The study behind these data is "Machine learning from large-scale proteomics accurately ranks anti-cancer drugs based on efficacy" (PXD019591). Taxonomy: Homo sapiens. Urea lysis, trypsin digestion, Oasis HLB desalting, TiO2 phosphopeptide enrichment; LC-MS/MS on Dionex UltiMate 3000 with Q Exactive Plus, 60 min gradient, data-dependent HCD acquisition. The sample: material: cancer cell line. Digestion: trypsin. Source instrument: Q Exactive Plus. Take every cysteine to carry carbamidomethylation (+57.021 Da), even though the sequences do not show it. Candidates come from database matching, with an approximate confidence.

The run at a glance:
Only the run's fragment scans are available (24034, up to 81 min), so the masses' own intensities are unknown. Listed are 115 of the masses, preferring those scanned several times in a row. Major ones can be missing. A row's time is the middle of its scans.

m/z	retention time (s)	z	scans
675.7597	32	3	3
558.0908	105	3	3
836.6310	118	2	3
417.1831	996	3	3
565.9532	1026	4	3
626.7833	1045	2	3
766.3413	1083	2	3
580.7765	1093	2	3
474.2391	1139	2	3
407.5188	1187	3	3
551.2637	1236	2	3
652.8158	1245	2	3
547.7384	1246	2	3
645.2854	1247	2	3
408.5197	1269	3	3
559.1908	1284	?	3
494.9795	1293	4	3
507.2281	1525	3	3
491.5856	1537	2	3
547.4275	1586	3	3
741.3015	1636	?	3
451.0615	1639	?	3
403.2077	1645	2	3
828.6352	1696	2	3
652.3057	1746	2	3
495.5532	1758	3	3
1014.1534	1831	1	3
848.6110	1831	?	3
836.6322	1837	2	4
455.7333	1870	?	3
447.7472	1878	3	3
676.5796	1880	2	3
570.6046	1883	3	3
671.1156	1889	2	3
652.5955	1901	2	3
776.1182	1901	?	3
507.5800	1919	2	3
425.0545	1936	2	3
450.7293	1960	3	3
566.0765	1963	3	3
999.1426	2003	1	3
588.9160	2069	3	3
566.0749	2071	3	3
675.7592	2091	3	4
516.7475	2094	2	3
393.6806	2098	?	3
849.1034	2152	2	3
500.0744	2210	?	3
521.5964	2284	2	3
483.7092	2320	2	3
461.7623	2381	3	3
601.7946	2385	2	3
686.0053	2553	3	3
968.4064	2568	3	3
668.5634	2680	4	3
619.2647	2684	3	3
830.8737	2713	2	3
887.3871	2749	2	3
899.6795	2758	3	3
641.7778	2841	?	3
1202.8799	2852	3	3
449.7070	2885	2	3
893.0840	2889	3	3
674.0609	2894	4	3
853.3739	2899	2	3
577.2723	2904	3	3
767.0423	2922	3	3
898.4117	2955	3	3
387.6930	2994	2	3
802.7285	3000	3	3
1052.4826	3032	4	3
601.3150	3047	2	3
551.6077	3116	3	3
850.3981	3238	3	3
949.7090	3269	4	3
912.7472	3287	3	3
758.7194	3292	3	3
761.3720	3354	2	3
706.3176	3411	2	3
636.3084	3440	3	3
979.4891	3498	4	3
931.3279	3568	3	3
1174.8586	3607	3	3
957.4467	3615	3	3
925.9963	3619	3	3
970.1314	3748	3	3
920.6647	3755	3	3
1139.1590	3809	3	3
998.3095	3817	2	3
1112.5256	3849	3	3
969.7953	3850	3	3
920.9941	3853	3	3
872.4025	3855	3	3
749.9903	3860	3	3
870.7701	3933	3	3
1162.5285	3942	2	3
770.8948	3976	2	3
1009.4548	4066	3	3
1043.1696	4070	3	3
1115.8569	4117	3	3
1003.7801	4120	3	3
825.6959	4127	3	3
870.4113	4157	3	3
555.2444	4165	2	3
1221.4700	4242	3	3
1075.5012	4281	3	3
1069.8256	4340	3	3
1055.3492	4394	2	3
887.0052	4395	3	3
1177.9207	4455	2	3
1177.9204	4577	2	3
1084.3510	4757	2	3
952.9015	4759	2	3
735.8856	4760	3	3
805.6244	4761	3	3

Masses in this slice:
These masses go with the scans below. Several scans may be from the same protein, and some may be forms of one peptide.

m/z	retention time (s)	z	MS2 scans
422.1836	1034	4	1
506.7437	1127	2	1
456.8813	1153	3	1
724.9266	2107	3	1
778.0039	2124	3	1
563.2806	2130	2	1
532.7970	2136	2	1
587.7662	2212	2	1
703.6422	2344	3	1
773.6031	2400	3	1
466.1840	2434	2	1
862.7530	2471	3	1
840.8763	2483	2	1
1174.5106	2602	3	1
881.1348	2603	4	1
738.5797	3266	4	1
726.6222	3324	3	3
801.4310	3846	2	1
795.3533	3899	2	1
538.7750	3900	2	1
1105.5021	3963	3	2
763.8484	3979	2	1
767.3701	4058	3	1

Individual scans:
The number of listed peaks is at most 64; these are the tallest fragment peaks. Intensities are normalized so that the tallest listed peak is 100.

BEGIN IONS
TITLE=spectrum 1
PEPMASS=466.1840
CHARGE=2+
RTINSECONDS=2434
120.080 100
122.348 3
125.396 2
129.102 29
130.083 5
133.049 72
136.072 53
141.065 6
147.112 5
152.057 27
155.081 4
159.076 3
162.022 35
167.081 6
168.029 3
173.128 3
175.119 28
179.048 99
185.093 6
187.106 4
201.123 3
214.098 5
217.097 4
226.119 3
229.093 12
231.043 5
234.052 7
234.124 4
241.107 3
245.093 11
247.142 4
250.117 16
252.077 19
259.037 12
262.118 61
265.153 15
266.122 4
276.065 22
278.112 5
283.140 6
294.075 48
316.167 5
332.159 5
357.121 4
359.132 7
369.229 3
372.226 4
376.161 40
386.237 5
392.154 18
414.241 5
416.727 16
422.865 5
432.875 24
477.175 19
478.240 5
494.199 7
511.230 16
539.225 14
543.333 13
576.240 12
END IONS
First choice: FNNYVDC - probable
Peak assignments: 179.05 (y1) | 294.08 (y2) | 262.12 (b2) | 376.16 (b3) | 539.23 (b4) | 276.07 (y2-H2O) | 245.09 (b2-NH3) | 359.13 (b3-NH3) | 234.12 (a2) | 511.23 (a4) | 229.09 (NN internal) | 250.12 (NY-CO internal) | 278.11 (NY internal) | 392.15 (NNY internal) | 120.08 (immonium F)

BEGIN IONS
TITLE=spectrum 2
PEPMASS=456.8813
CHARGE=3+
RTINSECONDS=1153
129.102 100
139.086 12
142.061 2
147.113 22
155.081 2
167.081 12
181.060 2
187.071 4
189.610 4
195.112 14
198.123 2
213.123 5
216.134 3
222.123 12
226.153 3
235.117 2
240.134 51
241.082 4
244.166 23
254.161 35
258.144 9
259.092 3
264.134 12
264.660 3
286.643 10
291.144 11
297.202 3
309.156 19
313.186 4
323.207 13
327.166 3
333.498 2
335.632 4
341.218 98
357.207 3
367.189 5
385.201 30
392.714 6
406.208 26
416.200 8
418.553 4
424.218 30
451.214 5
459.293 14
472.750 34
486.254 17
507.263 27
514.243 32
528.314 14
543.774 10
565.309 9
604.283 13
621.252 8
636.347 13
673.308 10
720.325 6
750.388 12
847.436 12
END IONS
First choice: EKS[+79.9663]PPNASHPPK - confident
Peak assignments: 147.11 (y1) | 244.17 (y2) | 341.22 (y3) | 565.31 (y5) | 636.35 (y6) | 750.39 (y7) | 847.44 (y8) | 472.75 (y9^2) | 258.14 (b2) | 129.10 (y1-H2O) | 226.15 (y2-H2O) | 323.21 (y3-H2O) | 507.26 (y10-H3PO4^2) | 240.13 (b2-H2O) | 327.17 (b3-H3PO4) | 195.11 (PP internal) | 235.12 (HP internal) | 309.16 (PPN internal) | 604.28 (PPNASH internal)

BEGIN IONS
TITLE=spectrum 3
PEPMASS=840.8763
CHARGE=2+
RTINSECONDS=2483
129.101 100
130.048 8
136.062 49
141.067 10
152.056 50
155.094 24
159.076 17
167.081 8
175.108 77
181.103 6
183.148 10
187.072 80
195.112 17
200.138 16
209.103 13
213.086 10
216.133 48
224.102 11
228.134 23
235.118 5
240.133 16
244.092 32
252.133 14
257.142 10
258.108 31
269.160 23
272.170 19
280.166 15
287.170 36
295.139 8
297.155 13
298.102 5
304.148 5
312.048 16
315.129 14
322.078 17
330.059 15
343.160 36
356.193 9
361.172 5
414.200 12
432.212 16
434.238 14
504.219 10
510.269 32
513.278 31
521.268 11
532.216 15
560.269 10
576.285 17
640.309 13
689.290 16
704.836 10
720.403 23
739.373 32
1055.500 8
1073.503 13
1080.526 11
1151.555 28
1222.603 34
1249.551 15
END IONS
First choice: SKAPGS[+79.9663]PLSSEGAAGEGV - probable; or SKAPGSPLS[+79.9663]SEGAAGEGV - unlikely
Peak assignments (first sequence): 175.11 (y2) | 304.15 (y3) | 361.17 (y4) | 432.21 (y5) | 560.27 (y7) | 1073.50 (y12) | 216.13 (b2) | 287.17 (b3) | 1249.55 (b13) | 343.16 (y4-H2O) | 414.20 (y5-H2O) | 1055.50 (y12-H2O) | 269.16 (b3-H2O) | 510.27 (b6-H3PO4) | 720.40 (b8-H3PO4) | 1080.53 (b12-H3PO4) | 1151.56 (b13-H3PO4) | 576.29 (b13-H3PO4^2) | 1222.60 (b14-H3PO4) | 640.31 (b15-H3PO4^2) | 704.84 (b16-H3PO4^2) | 244.09 (GEG internal) | 258.11 (EGA internal) | 315.13 (AGEG internal) | 322.08 (PGS[+79.9663] internal) | 532.22 (PGS[+79.9663]PL internal)

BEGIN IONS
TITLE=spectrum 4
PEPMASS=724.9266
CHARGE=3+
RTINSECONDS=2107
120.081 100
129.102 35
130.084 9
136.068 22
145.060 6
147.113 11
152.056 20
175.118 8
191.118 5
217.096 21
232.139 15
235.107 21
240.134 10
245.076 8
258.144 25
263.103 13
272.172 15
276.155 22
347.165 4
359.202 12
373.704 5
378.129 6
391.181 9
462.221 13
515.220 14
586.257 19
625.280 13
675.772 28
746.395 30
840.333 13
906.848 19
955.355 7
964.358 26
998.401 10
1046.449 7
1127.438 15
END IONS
First choice: FDDES[+79.9663]DEKEDEEYADEK - confident
Peak assignments: 147.11 (y1) | 276.16 (y2) | 391.18 (y3) | 462.22 (y4) | 625.28 (y5) | 998.40 (y8) | 1127.44 (y9) | 263.10 (b2) | 378.13 (b3) | 129.10 (y1-H2O) | 130.08 (y1-NH3) | 258.14 (y2-H2O) | 906.85 (y15-H3PO4^2) | 964.36 (y16-H3PO4^2) | 235.11 (a2) | 245.08 (DE internal) | 120.08 (immonium F)

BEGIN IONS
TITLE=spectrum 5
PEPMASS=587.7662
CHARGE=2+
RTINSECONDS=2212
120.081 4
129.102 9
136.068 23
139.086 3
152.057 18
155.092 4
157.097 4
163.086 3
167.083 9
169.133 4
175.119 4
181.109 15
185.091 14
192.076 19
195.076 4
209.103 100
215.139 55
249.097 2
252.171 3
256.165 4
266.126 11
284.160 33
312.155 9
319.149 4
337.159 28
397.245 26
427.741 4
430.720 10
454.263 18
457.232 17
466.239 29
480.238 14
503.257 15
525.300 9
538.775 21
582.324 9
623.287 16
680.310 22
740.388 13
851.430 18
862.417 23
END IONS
First choice: AHQGTGAGIS[+79.9663]PV - confident
Peak assignments: 215.14 (y2) | 209.10 (b2) | 337.16 (b3) | 623.29 (b7) | 680.31 (b8) | 284.16 (y3-H3PO4) | 397.25 (y4-H3PO4) | 454.26 (y5-H3PO4) | 525.30 (y6-H3PO4) | 582.32 (y7-H3PO4) | 740.39 (y9-H3PO4) | 503.26 (y11-H3PO4^2) | 319.15 (b3-H2O) | 862.42 (b10-H3PO4) | 480.24 (b11-H3PO4^2) | 181.11 (a2) | 538.78 (precursor-H3PO4^2) | 266.13 (HQ internal)

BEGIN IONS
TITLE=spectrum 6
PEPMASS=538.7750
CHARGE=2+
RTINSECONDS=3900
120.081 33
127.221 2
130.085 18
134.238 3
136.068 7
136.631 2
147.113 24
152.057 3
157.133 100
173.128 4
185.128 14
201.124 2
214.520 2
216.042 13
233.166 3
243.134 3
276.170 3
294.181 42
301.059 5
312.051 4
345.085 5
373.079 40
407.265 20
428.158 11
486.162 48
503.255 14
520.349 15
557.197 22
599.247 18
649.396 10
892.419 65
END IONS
First choice: AIY[+79.9663]ELLFK - confident
Peak assignments: 147.11 (y1) | 294.18 (y2) | 407.27 (y3) | 520.35 (y4) | 649.40 (y5) | 892.42 (y6) | 503.26 (y7^2) | 185.13 (b2) | 428.16 (b3) | 557.20 (b4) | 130.09 (y1-NH3) | 276.17 (y2-H2O) | 157.13 (a2) | 243.13 (EL internal) | 345.09 (Y[+79.9663]E-CO internal) | 373.08 (Y[+79.9663]E internal) | 486.16 (IY[+79.9663]E internal) | 599.25 (IY[+79.9663]EL internal) | 120.08 (immonium F) | 216.04 (immonium Y(ph))

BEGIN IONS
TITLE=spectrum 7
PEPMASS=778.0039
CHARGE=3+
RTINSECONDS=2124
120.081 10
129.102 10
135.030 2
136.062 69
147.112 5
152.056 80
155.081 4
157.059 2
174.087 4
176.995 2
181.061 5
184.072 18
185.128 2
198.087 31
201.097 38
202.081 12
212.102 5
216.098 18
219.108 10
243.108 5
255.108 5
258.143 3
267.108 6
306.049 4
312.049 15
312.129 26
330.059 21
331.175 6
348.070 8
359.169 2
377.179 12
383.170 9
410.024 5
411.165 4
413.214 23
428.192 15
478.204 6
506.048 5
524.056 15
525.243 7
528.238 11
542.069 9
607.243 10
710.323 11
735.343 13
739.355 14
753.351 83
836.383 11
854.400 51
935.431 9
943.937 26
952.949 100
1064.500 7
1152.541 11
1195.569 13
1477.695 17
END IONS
First choice: GGSQPGGFS[+79.9663]PGQNQVTPQDHEK - probable
Peak assignments: 147.11 (y1) | 413.21 (y3) | 528.24 (y4) | 753.35 (y6) | 377.18 (y6^2) | 854.40 (y7) | 1195.57 (y10) | 1477.70 (y13) | 739.36 (y13^2) | 202.08 (b3) | 129.10 (y1-H2O) | 258.14 (y2-H2O) | 735.34 (y6-H2O) | 836.38 (y7-H2O) | 1064.50 (y9-NH3) | 952.95 (y18-H3PO4^2) | 184.07 (b3-H2O) | 312.13 (b4-H2O) | 174.09 (a3) | 155.08 (PG internal) | 198.09 (SQ-H2O internal) | 212.10 (PGG internal) | 216.10 (SQ internal) | 243.11 (QN internal) | 267.11 (HE internal) | 359.17 (PGGF internal) | 478.20 (PQDH internal) | 525.24 (PGQNQ internal) | 607.24 (PQDHE internal) | 120.08 (immonium F)

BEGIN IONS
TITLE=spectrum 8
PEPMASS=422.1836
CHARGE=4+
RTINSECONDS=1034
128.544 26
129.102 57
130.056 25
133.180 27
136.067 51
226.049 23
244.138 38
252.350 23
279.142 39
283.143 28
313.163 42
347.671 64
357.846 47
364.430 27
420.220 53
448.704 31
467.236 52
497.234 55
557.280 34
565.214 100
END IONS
First choice: RSS[+79.9663]PGAGPSDHHSASR - probable; or RS[+79.9663]SPGAGPSDHHSASR - unlikely
Peak assignments (first sequence): 420.22 (y4) | 557.28 (y5) | 279.14 (y5^2) | 347.67 (y6^2) | 448.70 (y8^2) | 497.23 (y9^2) | 244.14 (b2) | 565.21 (b5) | 313.16 (b3-H3PO4) | 467.24 (b5-H3PO4)

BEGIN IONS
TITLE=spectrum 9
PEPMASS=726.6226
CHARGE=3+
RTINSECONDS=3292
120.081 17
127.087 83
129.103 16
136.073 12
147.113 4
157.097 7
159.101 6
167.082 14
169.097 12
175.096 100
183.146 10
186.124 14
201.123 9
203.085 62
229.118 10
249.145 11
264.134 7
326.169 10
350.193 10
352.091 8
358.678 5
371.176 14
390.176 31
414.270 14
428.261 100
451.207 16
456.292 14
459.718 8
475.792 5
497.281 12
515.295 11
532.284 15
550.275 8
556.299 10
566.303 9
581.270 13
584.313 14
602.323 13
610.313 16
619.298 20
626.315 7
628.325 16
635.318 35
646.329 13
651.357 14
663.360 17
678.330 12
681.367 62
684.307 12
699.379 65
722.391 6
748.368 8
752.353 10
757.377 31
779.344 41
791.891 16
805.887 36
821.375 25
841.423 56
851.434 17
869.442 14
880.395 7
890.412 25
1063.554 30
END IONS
First choice: AMVS[+79.9663]PFHS[+79.9663]PPSTPSS[+79.9663]PGVR - likely; or AMVS[+79.9663]PFHS[+79.9663]PPST[+79.9663]PSSPGVR - unlikely; or AMVS[+79.9663]PFHS[+79.9663]PPSTPS[+79.9663]SPGVR - unlikely
Peak assignments (first sequence): 428.26 (y4) | 779.34 (y7) | 390.18 (y7^2) | 880.40 (y8) | 581.27 (y11^2) | 203.09 (b2) | 497.28 (y5-H3PO4) | 249.15 (y5-H3PO4^2) | 584.31 (y6-H3PO4) | 681.37 (y7-H3PO4) | 869.44 (y9-H3PO4) | 1063.55 (y11-H3PO4) | 532.28 (y11-H3PO4^2) | 684.31 (y13-H3PO4^2) | 371.18 (b4-H3PO4) | 752.35 (b7-H3PO4) | 352.09 (PSS[+79.9663] internal) | 120.08 (immonium F)

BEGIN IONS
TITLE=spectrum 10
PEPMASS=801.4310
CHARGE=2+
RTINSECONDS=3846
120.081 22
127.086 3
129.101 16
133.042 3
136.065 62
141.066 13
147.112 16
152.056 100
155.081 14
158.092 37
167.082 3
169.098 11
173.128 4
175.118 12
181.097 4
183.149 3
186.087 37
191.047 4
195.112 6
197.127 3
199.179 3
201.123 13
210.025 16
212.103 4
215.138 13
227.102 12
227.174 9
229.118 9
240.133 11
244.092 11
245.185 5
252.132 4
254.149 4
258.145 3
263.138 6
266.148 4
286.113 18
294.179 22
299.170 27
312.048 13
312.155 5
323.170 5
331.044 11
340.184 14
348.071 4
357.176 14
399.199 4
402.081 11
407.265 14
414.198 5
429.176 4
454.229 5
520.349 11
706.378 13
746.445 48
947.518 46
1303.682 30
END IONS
First choice: NALDQLSNPELLFK - confident
Peak assignments: 147.11 (y1) | 294.18 (y2) | 407.27 (y3) | 520.35 (y4) | 746.45 (y6) | 947.52 (y8) | 1303.68 (y11) | 186.09 (b2) | 299.17 (b3) | 414.20 (b4) | 129.10 (y1-H2O) | 158.09 (a2) | 340.18 (PEL internal) | 357.18 (LDQ internal) | 454.23 (NPEL internal) | 120.08 (immonium F)

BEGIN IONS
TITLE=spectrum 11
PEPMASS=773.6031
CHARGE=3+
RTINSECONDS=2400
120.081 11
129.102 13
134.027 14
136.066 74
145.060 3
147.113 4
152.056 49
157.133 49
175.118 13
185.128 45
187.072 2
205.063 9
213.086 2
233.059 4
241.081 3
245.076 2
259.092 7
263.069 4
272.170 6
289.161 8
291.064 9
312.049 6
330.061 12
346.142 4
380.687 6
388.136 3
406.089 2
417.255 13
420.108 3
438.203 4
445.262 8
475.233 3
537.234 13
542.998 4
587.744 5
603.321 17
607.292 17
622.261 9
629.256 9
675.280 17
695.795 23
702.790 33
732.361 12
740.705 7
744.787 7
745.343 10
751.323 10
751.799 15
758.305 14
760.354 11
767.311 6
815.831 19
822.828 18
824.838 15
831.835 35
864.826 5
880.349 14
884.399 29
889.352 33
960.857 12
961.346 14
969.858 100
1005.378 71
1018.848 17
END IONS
First choice: none found

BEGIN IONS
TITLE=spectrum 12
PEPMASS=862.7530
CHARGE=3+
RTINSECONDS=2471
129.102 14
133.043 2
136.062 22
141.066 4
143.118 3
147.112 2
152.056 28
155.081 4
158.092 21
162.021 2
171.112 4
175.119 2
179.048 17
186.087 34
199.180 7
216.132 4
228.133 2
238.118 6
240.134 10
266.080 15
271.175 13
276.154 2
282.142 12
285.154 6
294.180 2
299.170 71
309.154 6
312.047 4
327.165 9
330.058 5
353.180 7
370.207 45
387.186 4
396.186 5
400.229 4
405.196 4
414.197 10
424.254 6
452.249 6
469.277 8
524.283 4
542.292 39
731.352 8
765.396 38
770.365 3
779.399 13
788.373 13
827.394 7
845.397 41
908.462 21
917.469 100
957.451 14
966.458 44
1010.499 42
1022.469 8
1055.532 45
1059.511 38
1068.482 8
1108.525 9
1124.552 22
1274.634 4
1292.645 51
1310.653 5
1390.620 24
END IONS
First choice: NALAVGEPGTASKPAS[+79.9663]PIGGPTQEEK - confident
Peak assignments: 147.11 (y1) | 276.15 (y2) | 405.20 (y3) | 731.35 (y6) | 788.37 (y7) | 845.40 (y8) | 1055.53 (y10) | 1390.62 (y13) | 966.46 (y19^2) | 186.09 (b2) | 299.17 (b3) | 370.21 (b4) | 469.28 (b5) | 129.10 (y1-H2O) | 387.19 (y3-H2O) | 770.37 (y7-H2O) | 827.39 (y8-H2O) | 414.20 (y8-H2O^2) | 1124.55 (y11-H3PO4) | 1292.65 (y13-H3PO4) | 917.47 (y19-H3PO4^2) | 957.45 (y19-H2O^2) | 1022.47 (y20-NH3^2) | 1010.50 (y21-H3PO4^2) | 282.14 (b3-NH3) | 353.18 (b4-NH3) | 452.25 (b5-NH3) | 158.09 (a2) | 271.18 (a3) | 143.12 (AV-CO internal) | 155.08 (PG internal) | 171.11 (AV internal) | 216.13 (SK internal) | 228.13 (AVG internal) | 309.15 (PTQ-H2O internal) | 327.17 (PTQ internal) | 542.29 (PGTASK internal)

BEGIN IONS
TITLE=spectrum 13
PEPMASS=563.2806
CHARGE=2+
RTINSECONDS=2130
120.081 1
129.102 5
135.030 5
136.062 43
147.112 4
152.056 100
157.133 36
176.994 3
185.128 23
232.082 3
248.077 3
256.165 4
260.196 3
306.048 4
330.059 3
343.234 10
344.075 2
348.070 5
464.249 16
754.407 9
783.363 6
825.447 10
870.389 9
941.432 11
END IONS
First choice: ALASSVSS[+79.9663]PVK - possible; or ALASSVS[+79.9663]SPVK - unlikely; or ALASS[+79.9663]VSSPVK - unlikely
Peak assignments (first sequence): 147.11 (y1) | 343.23 (y3) | 783.36 (y7) | 870.39 (y8) | 941.43 (y9) | 185.13 (b2) | 256.17 (b3) | 129.10 (y1-H2O) | 157.13 (a2)

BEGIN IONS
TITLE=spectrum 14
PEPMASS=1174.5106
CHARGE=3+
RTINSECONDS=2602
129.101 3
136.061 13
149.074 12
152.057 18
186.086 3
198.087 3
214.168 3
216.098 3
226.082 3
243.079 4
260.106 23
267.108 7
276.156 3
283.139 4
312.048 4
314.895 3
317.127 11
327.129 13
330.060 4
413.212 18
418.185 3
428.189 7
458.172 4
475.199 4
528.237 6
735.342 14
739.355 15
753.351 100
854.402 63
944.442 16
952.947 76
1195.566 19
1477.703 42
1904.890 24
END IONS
Against scan 7, this peptide measures about 1189.52 Da heavier. Recurring here: scan 7's y3, y4, y6, y7, y10, y13 and y13^2.
First choice: MQGTGMQGASIQGGSQPGGFS[+79.9663]PGQNQVTPQDHEK - probable
Peak assignments: 276.16 (y2) | 413.21 (y3) | 528.24 (y4) | 753.35 (y6) | 854.40 (y7) | 1195.57 (y10) | 1477.70 (y13) | 739.36 (y13^2) | 260.11 (b2) | 317.13 (b3) | 475.20 (b5) | 129.10 (y1-H2O) | 735.34 (y6-H2O) | 1904.89 (y18-H3PO4) | 952.95 (y18-H3PO4^2) | 243.08 (b2-NH3) | 458.17 (b5-NH3) | 186.09 (QG internal) | 198.09 (SQ-H2O internal) | 216.10 (SQ internal) | 267.11 (HE internal) | 283.14 (QPG internal) | 428.19 (GQNQ internal)

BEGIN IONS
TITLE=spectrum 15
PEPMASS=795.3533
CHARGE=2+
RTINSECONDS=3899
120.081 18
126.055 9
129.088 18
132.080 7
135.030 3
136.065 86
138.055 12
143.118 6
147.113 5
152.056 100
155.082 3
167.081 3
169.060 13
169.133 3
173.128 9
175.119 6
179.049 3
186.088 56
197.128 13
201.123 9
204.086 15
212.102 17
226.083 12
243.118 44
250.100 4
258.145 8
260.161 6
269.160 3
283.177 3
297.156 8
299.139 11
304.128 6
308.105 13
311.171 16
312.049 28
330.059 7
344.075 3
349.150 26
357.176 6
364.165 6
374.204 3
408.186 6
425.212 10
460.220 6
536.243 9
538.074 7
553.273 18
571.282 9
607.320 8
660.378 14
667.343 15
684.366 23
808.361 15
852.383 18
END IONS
First choice: GQYYGGS[+79.9663]LPNVNQI - likely
Peak assignments: 260.16 (y2) | 374.20 (y3) | 684.37 (y6) | 186.09 (b2) | 349.15 (b3) | 357.18 (y3-NH3) | 667.34 (y6-NH3) | 169.06 (b2-NH3) | 808.36 (b8-H3PO4) | 311.17 (PNV internal) | 425.21 (PNVN internal) | 553.27 (PNVNQ internal)

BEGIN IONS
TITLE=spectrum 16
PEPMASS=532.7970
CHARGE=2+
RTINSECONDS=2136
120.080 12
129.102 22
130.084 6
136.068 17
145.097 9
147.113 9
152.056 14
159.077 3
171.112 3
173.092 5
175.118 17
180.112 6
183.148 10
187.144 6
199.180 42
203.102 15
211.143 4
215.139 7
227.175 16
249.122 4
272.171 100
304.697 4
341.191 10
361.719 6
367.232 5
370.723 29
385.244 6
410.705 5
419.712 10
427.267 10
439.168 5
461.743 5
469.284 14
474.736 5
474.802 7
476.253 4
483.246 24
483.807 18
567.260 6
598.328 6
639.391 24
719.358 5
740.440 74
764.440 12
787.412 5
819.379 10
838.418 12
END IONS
First choice: LLTGIKS[+79.9663]PR - confident
Peak assignments: 175.12 (y1) | 272.17 (y2) | 439.17 (y3) | 567.26 (y4) | 838.42 (y7) | 419.71 (y7^2) | 476.25 (y8^2) | 227.18 (b2) | 385.24 (b4) | 341.19 (y3-H3PO4) | 469.28 (y4-H3PO4) | 639.39 (y6-H3PO4) | 719.36 (y6-H2O) | 740.44 (y7-H3PO4) | 370.72 (y7-H3PO4^2) | 410.71 (y7-H2O^2) | 427.27 (y8-H3PO4^2) | 367.23 (b4-H2O) | 199.18 (a2) | 483.81 (precursor-H3PO4^2) | 159.08 (TG internal) | 171.11 (GI internal) | 187.14 (LT-CO internal) | 215.14 (LT internal)

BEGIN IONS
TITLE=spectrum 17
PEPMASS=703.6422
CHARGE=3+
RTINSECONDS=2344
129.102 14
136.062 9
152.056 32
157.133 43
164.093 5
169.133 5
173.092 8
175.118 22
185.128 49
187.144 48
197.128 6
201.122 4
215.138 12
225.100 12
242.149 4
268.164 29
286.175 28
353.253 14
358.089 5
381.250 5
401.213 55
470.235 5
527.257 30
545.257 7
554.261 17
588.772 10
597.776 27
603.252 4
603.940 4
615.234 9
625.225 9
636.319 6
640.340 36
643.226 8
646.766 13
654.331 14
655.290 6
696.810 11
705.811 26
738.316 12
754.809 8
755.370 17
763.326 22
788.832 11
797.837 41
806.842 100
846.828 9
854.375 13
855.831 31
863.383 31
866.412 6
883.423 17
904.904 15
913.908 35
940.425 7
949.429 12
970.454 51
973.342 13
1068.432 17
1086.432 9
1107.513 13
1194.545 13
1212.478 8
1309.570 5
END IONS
First choice: LATLSDTDSHSQDLGS[+79.9663]PER - confident
Peak assignments: 175.12 (y1) | 401.21 (y3) | 738.32 (y6) | 1068.43 (y9) | 603.25 (y10^2) | 646.77 (y11^2) | 754.81 (y13^2) | 855.83 (y15^2) | 185.13 (b2) | 286.18 (b3) | 470.24 (y4-H3PO4) | 527.26 (y5-H3PO4) | 640.34 (y6-H3PO4) | 755.37 (y7-H3PO4) | 883.42 (y8-H3PO4) | 970.45 (y9-H3PO4) | 1107.51 (y10-H3PO4) | 554.26 (y10-H3PO4^2) | 1194.55 (y11-H3PO4) | 597.78 (y11-H3PO4^2) | 1309.57 (y12-H3PO4) | 655.29 (y12-H3PO4^2) | 705.81 (y13-H3PO4^2) | 763.33 (y14-H3PO4^2) | 806.84 (y15-H3PO4^2) | 846.83 (y15-H2O^2) | 863.38 (y16-H3PO4^2) | 913.91 (y17-H3PO4^2) | 949.43 (y18-H3PO4^2) | 268.16 (b3-H2O) | 381.25 (b4-H2O) | 157.13 (a2) | 173.09 (AT internal) | 187.14 (TL-CO internal) | 197.13 (TL-H2O internal) | 201.12 (LS internal) | 215.14 (TL internal)

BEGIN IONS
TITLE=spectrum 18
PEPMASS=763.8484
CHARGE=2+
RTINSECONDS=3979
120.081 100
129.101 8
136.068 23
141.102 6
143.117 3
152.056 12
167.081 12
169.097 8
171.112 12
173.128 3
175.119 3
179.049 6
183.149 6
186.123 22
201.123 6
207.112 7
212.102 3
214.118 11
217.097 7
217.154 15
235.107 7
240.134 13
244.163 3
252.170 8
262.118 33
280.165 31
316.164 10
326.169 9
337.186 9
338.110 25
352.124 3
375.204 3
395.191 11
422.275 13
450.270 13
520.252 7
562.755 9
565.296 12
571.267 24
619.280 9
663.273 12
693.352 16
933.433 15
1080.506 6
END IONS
First choice: VAS[+79.9663]PLDQNGSFNVV - confident
Peak assignments: 217.15 (y2) | 565.30 (y5) | 171.11 (b2) | 338.11 (b3) | 663.27 (b6) | 240.13 (b3-H3PO4) | 337.19 (b4-H3PO4) | 450.27 (b5-H3PO4) | 693.35 (b7-H3PO4) | 143.12 (a2) | 186.12 (NV-CO internal) | 207.11 (SF-CO internal) | 214.12 (NV internal) | 217.10 (SF-H2O internal) | 235.11 (SF internal) | 262.12 (FN internal) | 326.17 (PLD internal) | 120.08 (immonium F)

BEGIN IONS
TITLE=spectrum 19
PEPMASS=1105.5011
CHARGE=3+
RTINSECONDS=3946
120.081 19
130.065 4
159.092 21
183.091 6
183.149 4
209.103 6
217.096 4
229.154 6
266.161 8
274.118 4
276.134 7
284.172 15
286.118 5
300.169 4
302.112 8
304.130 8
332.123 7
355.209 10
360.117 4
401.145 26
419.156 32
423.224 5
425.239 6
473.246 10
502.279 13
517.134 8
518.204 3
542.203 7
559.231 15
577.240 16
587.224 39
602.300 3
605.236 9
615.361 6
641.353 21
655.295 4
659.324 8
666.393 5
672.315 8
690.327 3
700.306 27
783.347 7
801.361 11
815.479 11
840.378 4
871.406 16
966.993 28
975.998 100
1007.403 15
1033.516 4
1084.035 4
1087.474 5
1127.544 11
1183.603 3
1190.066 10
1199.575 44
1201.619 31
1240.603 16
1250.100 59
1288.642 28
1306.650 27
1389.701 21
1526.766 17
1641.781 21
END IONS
First choice: SS[+79.9663]FDWLTGSSTDPLVDHTSPSSDSLLFAHK - possible; or S[+79.9663]SFDWLTGSSTDPLVDHTSPSSDSLLFAHK - possible
Peak assignments (first sequence): 284.17 (y2) | 355.21 (y3) | 502.28 (y4) | 615.36 (y5) | 815.48 (y7) | 1201.62 (y11) | 1288.64 (y12) | 1389.70 (y13) | 1526.77 (y14) | 1641.78 (y15) | 976.00 (y18^2) | 1033.52 (y19^2) | 1084.04 (y20^2) | 1127.54 (y21^2) | 1199.58 (y23^2) | 1250.10 (y24^2) | 1306.65 (y25^2) | 517.13 (b4) | 266.16 (y2-H2O) | 1183.60 (y11-H2O) | 966.99 (y18-H2O^2) | 304.13 (b3-H3PO4) | 419.16 (b4-H3PO4) | 605.24 (b5-H3PO4) | 209.10 (AH internal) | 274.12 (DW-CO internal) | 300.17 (WL internal) | 302.11 (DW internal) | 425.24 (DPLV internal) | 120.08 (immonium F) | 159.09 (immonium W)

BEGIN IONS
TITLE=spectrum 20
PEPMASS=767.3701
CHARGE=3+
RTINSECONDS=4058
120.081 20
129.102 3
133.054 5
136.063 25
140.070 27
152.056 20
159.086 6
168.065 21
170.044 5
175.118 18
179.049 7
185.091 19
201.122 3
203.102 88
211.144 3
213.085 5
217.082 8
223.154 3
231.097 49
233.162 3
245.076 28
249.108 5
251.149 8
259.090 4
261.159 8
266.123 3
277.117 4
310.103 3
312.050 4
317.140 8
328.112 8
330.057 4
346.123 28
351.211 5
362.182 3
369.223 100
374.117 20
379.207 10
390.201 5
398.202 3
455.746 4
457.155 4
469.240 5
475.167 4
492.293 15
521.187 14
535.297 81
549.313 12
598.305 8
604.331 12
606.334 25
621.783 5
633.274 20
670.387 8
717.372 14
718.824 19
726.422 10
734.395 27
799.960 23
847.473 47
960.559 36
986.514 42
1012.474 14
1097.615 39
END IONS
First choice: TEDEEFLIQHLLQAPS[+79.9663]PPR - confident
Peak assignments: 175.12 (y1) | 369.22 (y3) | 633.27 (y5) | 317.14 (y5^2) | 598.31 (y10^2) | 231.10 (b2) | 346.12 (b3) | 475.17 (b4) | 621.78 (b10^2) | 351.21 (y3-H2O) | 535.30 (y5-H3PO4) | 606.33 (y6-H3PO4) | 734.40 (y7-H3PO4) | 847.47 (y8-H3PO4) | 960.56 (y9-H3PO4) | 1097.62 (y10-H3PO4) | 549.31 (y10-H3PO4^2) | 726.42 (y13-H3PO4^2) | 799.96 (y14-H3PO4^2) | 986.51 (y17-H3PO4^2) | 213.09 (b2-H2O) | 328.11 (b3-H2O) | 457.16 (b4-H2O) | 203.10 (a2) | 217.08 (ED-CO internal) | 223.15 (HL-CO internal) | 233.16 (FL-CO internal) | 245.08 (ED internal) | 251.15 (HL internal) | 259.09 (EE internal) | 261.16 (FL internal) | 266.12 (QH internal) | 277.12 (EF internal) | 374.12 (EDE internal) | 379.21 (IQH internal) | 390.20 (EFL internal) | 492.29 (LIQH internal) | 521.19 (DEEF internal) | 120.08 (immonium F)

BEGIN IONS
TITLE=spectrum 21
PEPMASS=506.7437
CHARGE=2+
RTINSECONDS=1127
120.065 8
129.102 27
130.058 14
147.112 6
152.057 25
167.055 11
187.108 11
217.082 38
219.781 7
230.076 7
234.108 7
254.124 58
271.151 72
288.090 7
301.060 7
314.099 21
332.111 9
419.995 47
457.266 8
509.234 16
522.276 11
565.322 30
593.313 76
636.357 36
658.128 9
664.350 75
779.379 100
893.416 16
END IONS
First choice: NRPPGAADNT - confident
Peak assignments: 120.07 (y1) | 234.11 (y2) | 271.15 (b2) | 522.28 (b5) | 593.31 (b6) | 664.35 (b7) | 779.38 (b8) | 893.42 (b9) | 217.08 (y2-NH3) | 332.11 (y3-NH3) | 254.12 (b2-NH3) | 565.32 (a6) | 636.36 (a7) | 230.08 (DN internal) | 509.23 (PPGAAD internal)

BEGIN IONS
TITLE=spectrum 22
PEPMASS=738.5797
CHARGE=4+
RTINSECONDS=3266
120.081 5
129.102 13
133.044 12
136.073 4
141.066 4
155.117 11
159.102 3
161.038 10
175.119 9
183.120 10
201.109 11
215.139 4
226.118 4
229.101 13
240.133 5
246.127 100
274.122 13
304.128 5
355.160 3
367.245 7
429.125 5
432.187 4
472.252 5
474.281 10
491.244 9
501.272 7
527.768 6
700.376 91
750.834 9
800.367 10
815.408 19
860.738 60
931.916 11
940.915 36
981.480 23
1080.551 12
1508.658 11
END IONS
First choice: CLPLRPQEMEVDS[+79.9663]EDEKDPEWLR - probable
Peak assignments: 175.12 (y1) | 474.28 (y3) | 700.38 (y5) | 815.41 (y6) | 472.25 (y7^2) | 274.12 (b2) | 527.77 (y8-H2O^2) | 750.83 (y12-H3PO4^2) | 800.37 (y13-H3PO4^2) | 133.04 (a1) | 246.13 (a2) | 226.12 (PQ internal) | 355.16 (PQE internal) | 367.25 (PLR internal)

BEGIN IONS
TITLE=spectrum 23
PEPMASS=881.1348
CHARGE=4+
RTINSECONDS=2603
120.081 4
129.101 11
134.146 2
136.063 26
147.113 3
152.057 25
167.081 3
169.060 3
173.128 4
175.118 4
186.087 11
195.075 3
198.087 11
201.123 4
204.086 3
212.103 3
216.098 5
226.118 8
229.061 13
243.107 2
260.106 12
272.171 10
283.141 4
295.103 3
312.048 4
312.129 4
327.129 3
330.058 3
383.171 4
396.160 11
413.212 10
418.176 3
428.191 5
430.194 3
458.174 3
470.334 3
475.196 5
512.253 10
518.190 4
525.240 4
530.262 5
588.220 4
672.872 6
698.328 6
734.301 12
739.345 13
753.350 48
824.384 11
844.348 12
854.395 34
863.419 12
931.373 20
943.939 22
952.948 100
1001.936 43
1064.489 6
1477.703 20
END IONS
Same neutral mass as scan 14, in a different charge state and at about the same time. Recurring here: that scan's b2, b5, y3, y6, y7, y13 and y13^2.
First choice: MQGTGMQGASIQGGSQPGGFS[+79.9663]PGQNQVTPQDHEK - probable
Peak assignments: 147.11 (y1) | 413.21 (y3) | 753.35 (y6) | 854.40 (y7) | 1477.70 (y13) | 739.35 (y13^2) | 1001.94 (y18^2) | 260.11 (b2) | 418.18 (b4) | 475.20 (b5) | 734.30 (b7) | 129.10 (y1-H2O) | 1064.49 (y9-NH3) | 952.95 (y18-H3PO4^2) | 458.17 (b5-NH3) | 588.22 (b6-H2O) | 844.35 (b9-H2O) | 931.37 (b10-H2O) | 173.13 (SI-CO internal) | 186.09 (QG internal) | 198.09 (SQ-H2O internal) | 201.12 (SI internal) | 212.10 (PGG internal) | 216.10 (SQ internal) | 226.12 (QP internal) | 243.11 (QN internal) | 283.14 (QPG internal) | 428.19 (GQNQ internal) | 525.24 (PGQNQ internal) | 120.08 (immonium F)

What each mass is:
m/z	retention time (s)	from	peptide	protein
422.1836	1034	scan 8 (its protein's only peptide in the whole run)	RSS[+79.9663]PGAGPSDHHSASR (site uncertain)	KDM2A (rests on one peptide)
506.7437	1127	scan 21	NRPPGAADNT	CLUH
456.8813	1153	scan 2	EKS[+79.9663]PPNASHPPK	RCSD1
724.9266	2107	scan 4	FDDES[+79.9663]DEKEDEEYADEK	HTATSF1
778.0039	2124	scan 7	GGSQPGGFS[+79.9663]PGQNQVTPQDHEK	CSTF2
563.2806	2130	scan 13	ALASSVSS[+79.9663]PVK (site uncertain)	MGA
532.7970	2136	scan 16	LLTGIKS[+79.9663]PR	MGA
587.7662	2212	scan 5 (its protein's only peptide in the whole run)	AHQGTGAGIS[+79.9663]PV	DCP1B (rests on one peptide)
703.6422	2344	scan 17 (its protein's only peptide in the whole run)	LATLSDTDSHSQDLGS[+79.9663]PER	RAD9A (rests on one peptide)
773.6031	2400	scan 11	unlabelled	-
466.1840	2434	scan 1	FNNYVDC	PRKDC
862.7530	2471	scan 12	NALAVGEPGTASKPAS[+79.9663]PIGGPTQEEK	EP400
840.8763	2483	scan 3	SKAPGS[+79.9663]PLSSEGAAGEGV (site uncertain)	RCSD1
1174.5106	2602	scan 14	MQGTGMQGASIQGGSQPGGFS[+79.9663]PGQNQVTPQDHEK	CSTF2
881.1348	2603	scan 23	MQGTGMQGASIQGGSQPGGFS[+79.9663]PGQNQVTPQDHEK	CSTF2
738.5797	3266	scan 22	CLPLRPQEMEVDS[+79.9663]EDEKDPEWLR	SUZ12
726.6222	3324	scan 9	AMVS[+79.9663]PFHS[+79.9663]PPSTPSS[+79.9663]PGVR (site uncertain)	RCSD1
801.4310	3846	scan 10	NALDQLSNPELLFK	PRKDC
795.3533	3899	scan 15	GQYYGGS[+79.9663]LPNVNQI (uncertain)	CRTC1, if the peptide is right
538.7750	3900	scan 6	AIY[+79.9663]ELLFK	RPS10
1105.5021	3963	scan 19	SS[+79.9663]FDWLTGSSTDPLVDHTSPSSDSLLFAHK (site uncertain)	PRKDC
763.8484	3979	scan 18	VAS[+79.9663]PLDQNGSFNVV	MGA
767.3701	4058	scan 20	TEDEEFLIQHLLQAPS[+79.9663]PPR	PRR12

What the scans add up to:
- Scans 1, 10 and 19: 3 peptides of DNA-dependent protein kinase catalytic subunit (PRKDC, P78527). These scans cover residues 1736-1742, 2654-2683 and 3573-3586 of its 4128 residues.
- Scans 2, 3 and 9: 3 peptides of CapZ-interacting protein (RCSD1, Q6JBY9). These scans cover residues 66-77, 113-131 and 211-228 of its 416 residues.
- Scans 7, 14 and 23: 2 peptides of Cleavage stimulation factor subunit 2 (CSTF2, P33240). These scans cover residues 504-537 of its 577 residues.
- Scans 13, 16 and 18: 3 peptides of MAX gene-associated protein (MGA, Q8IWI9). These scans cover residues 49-59, 367-380 and 1202-1210 of its 3065 residues.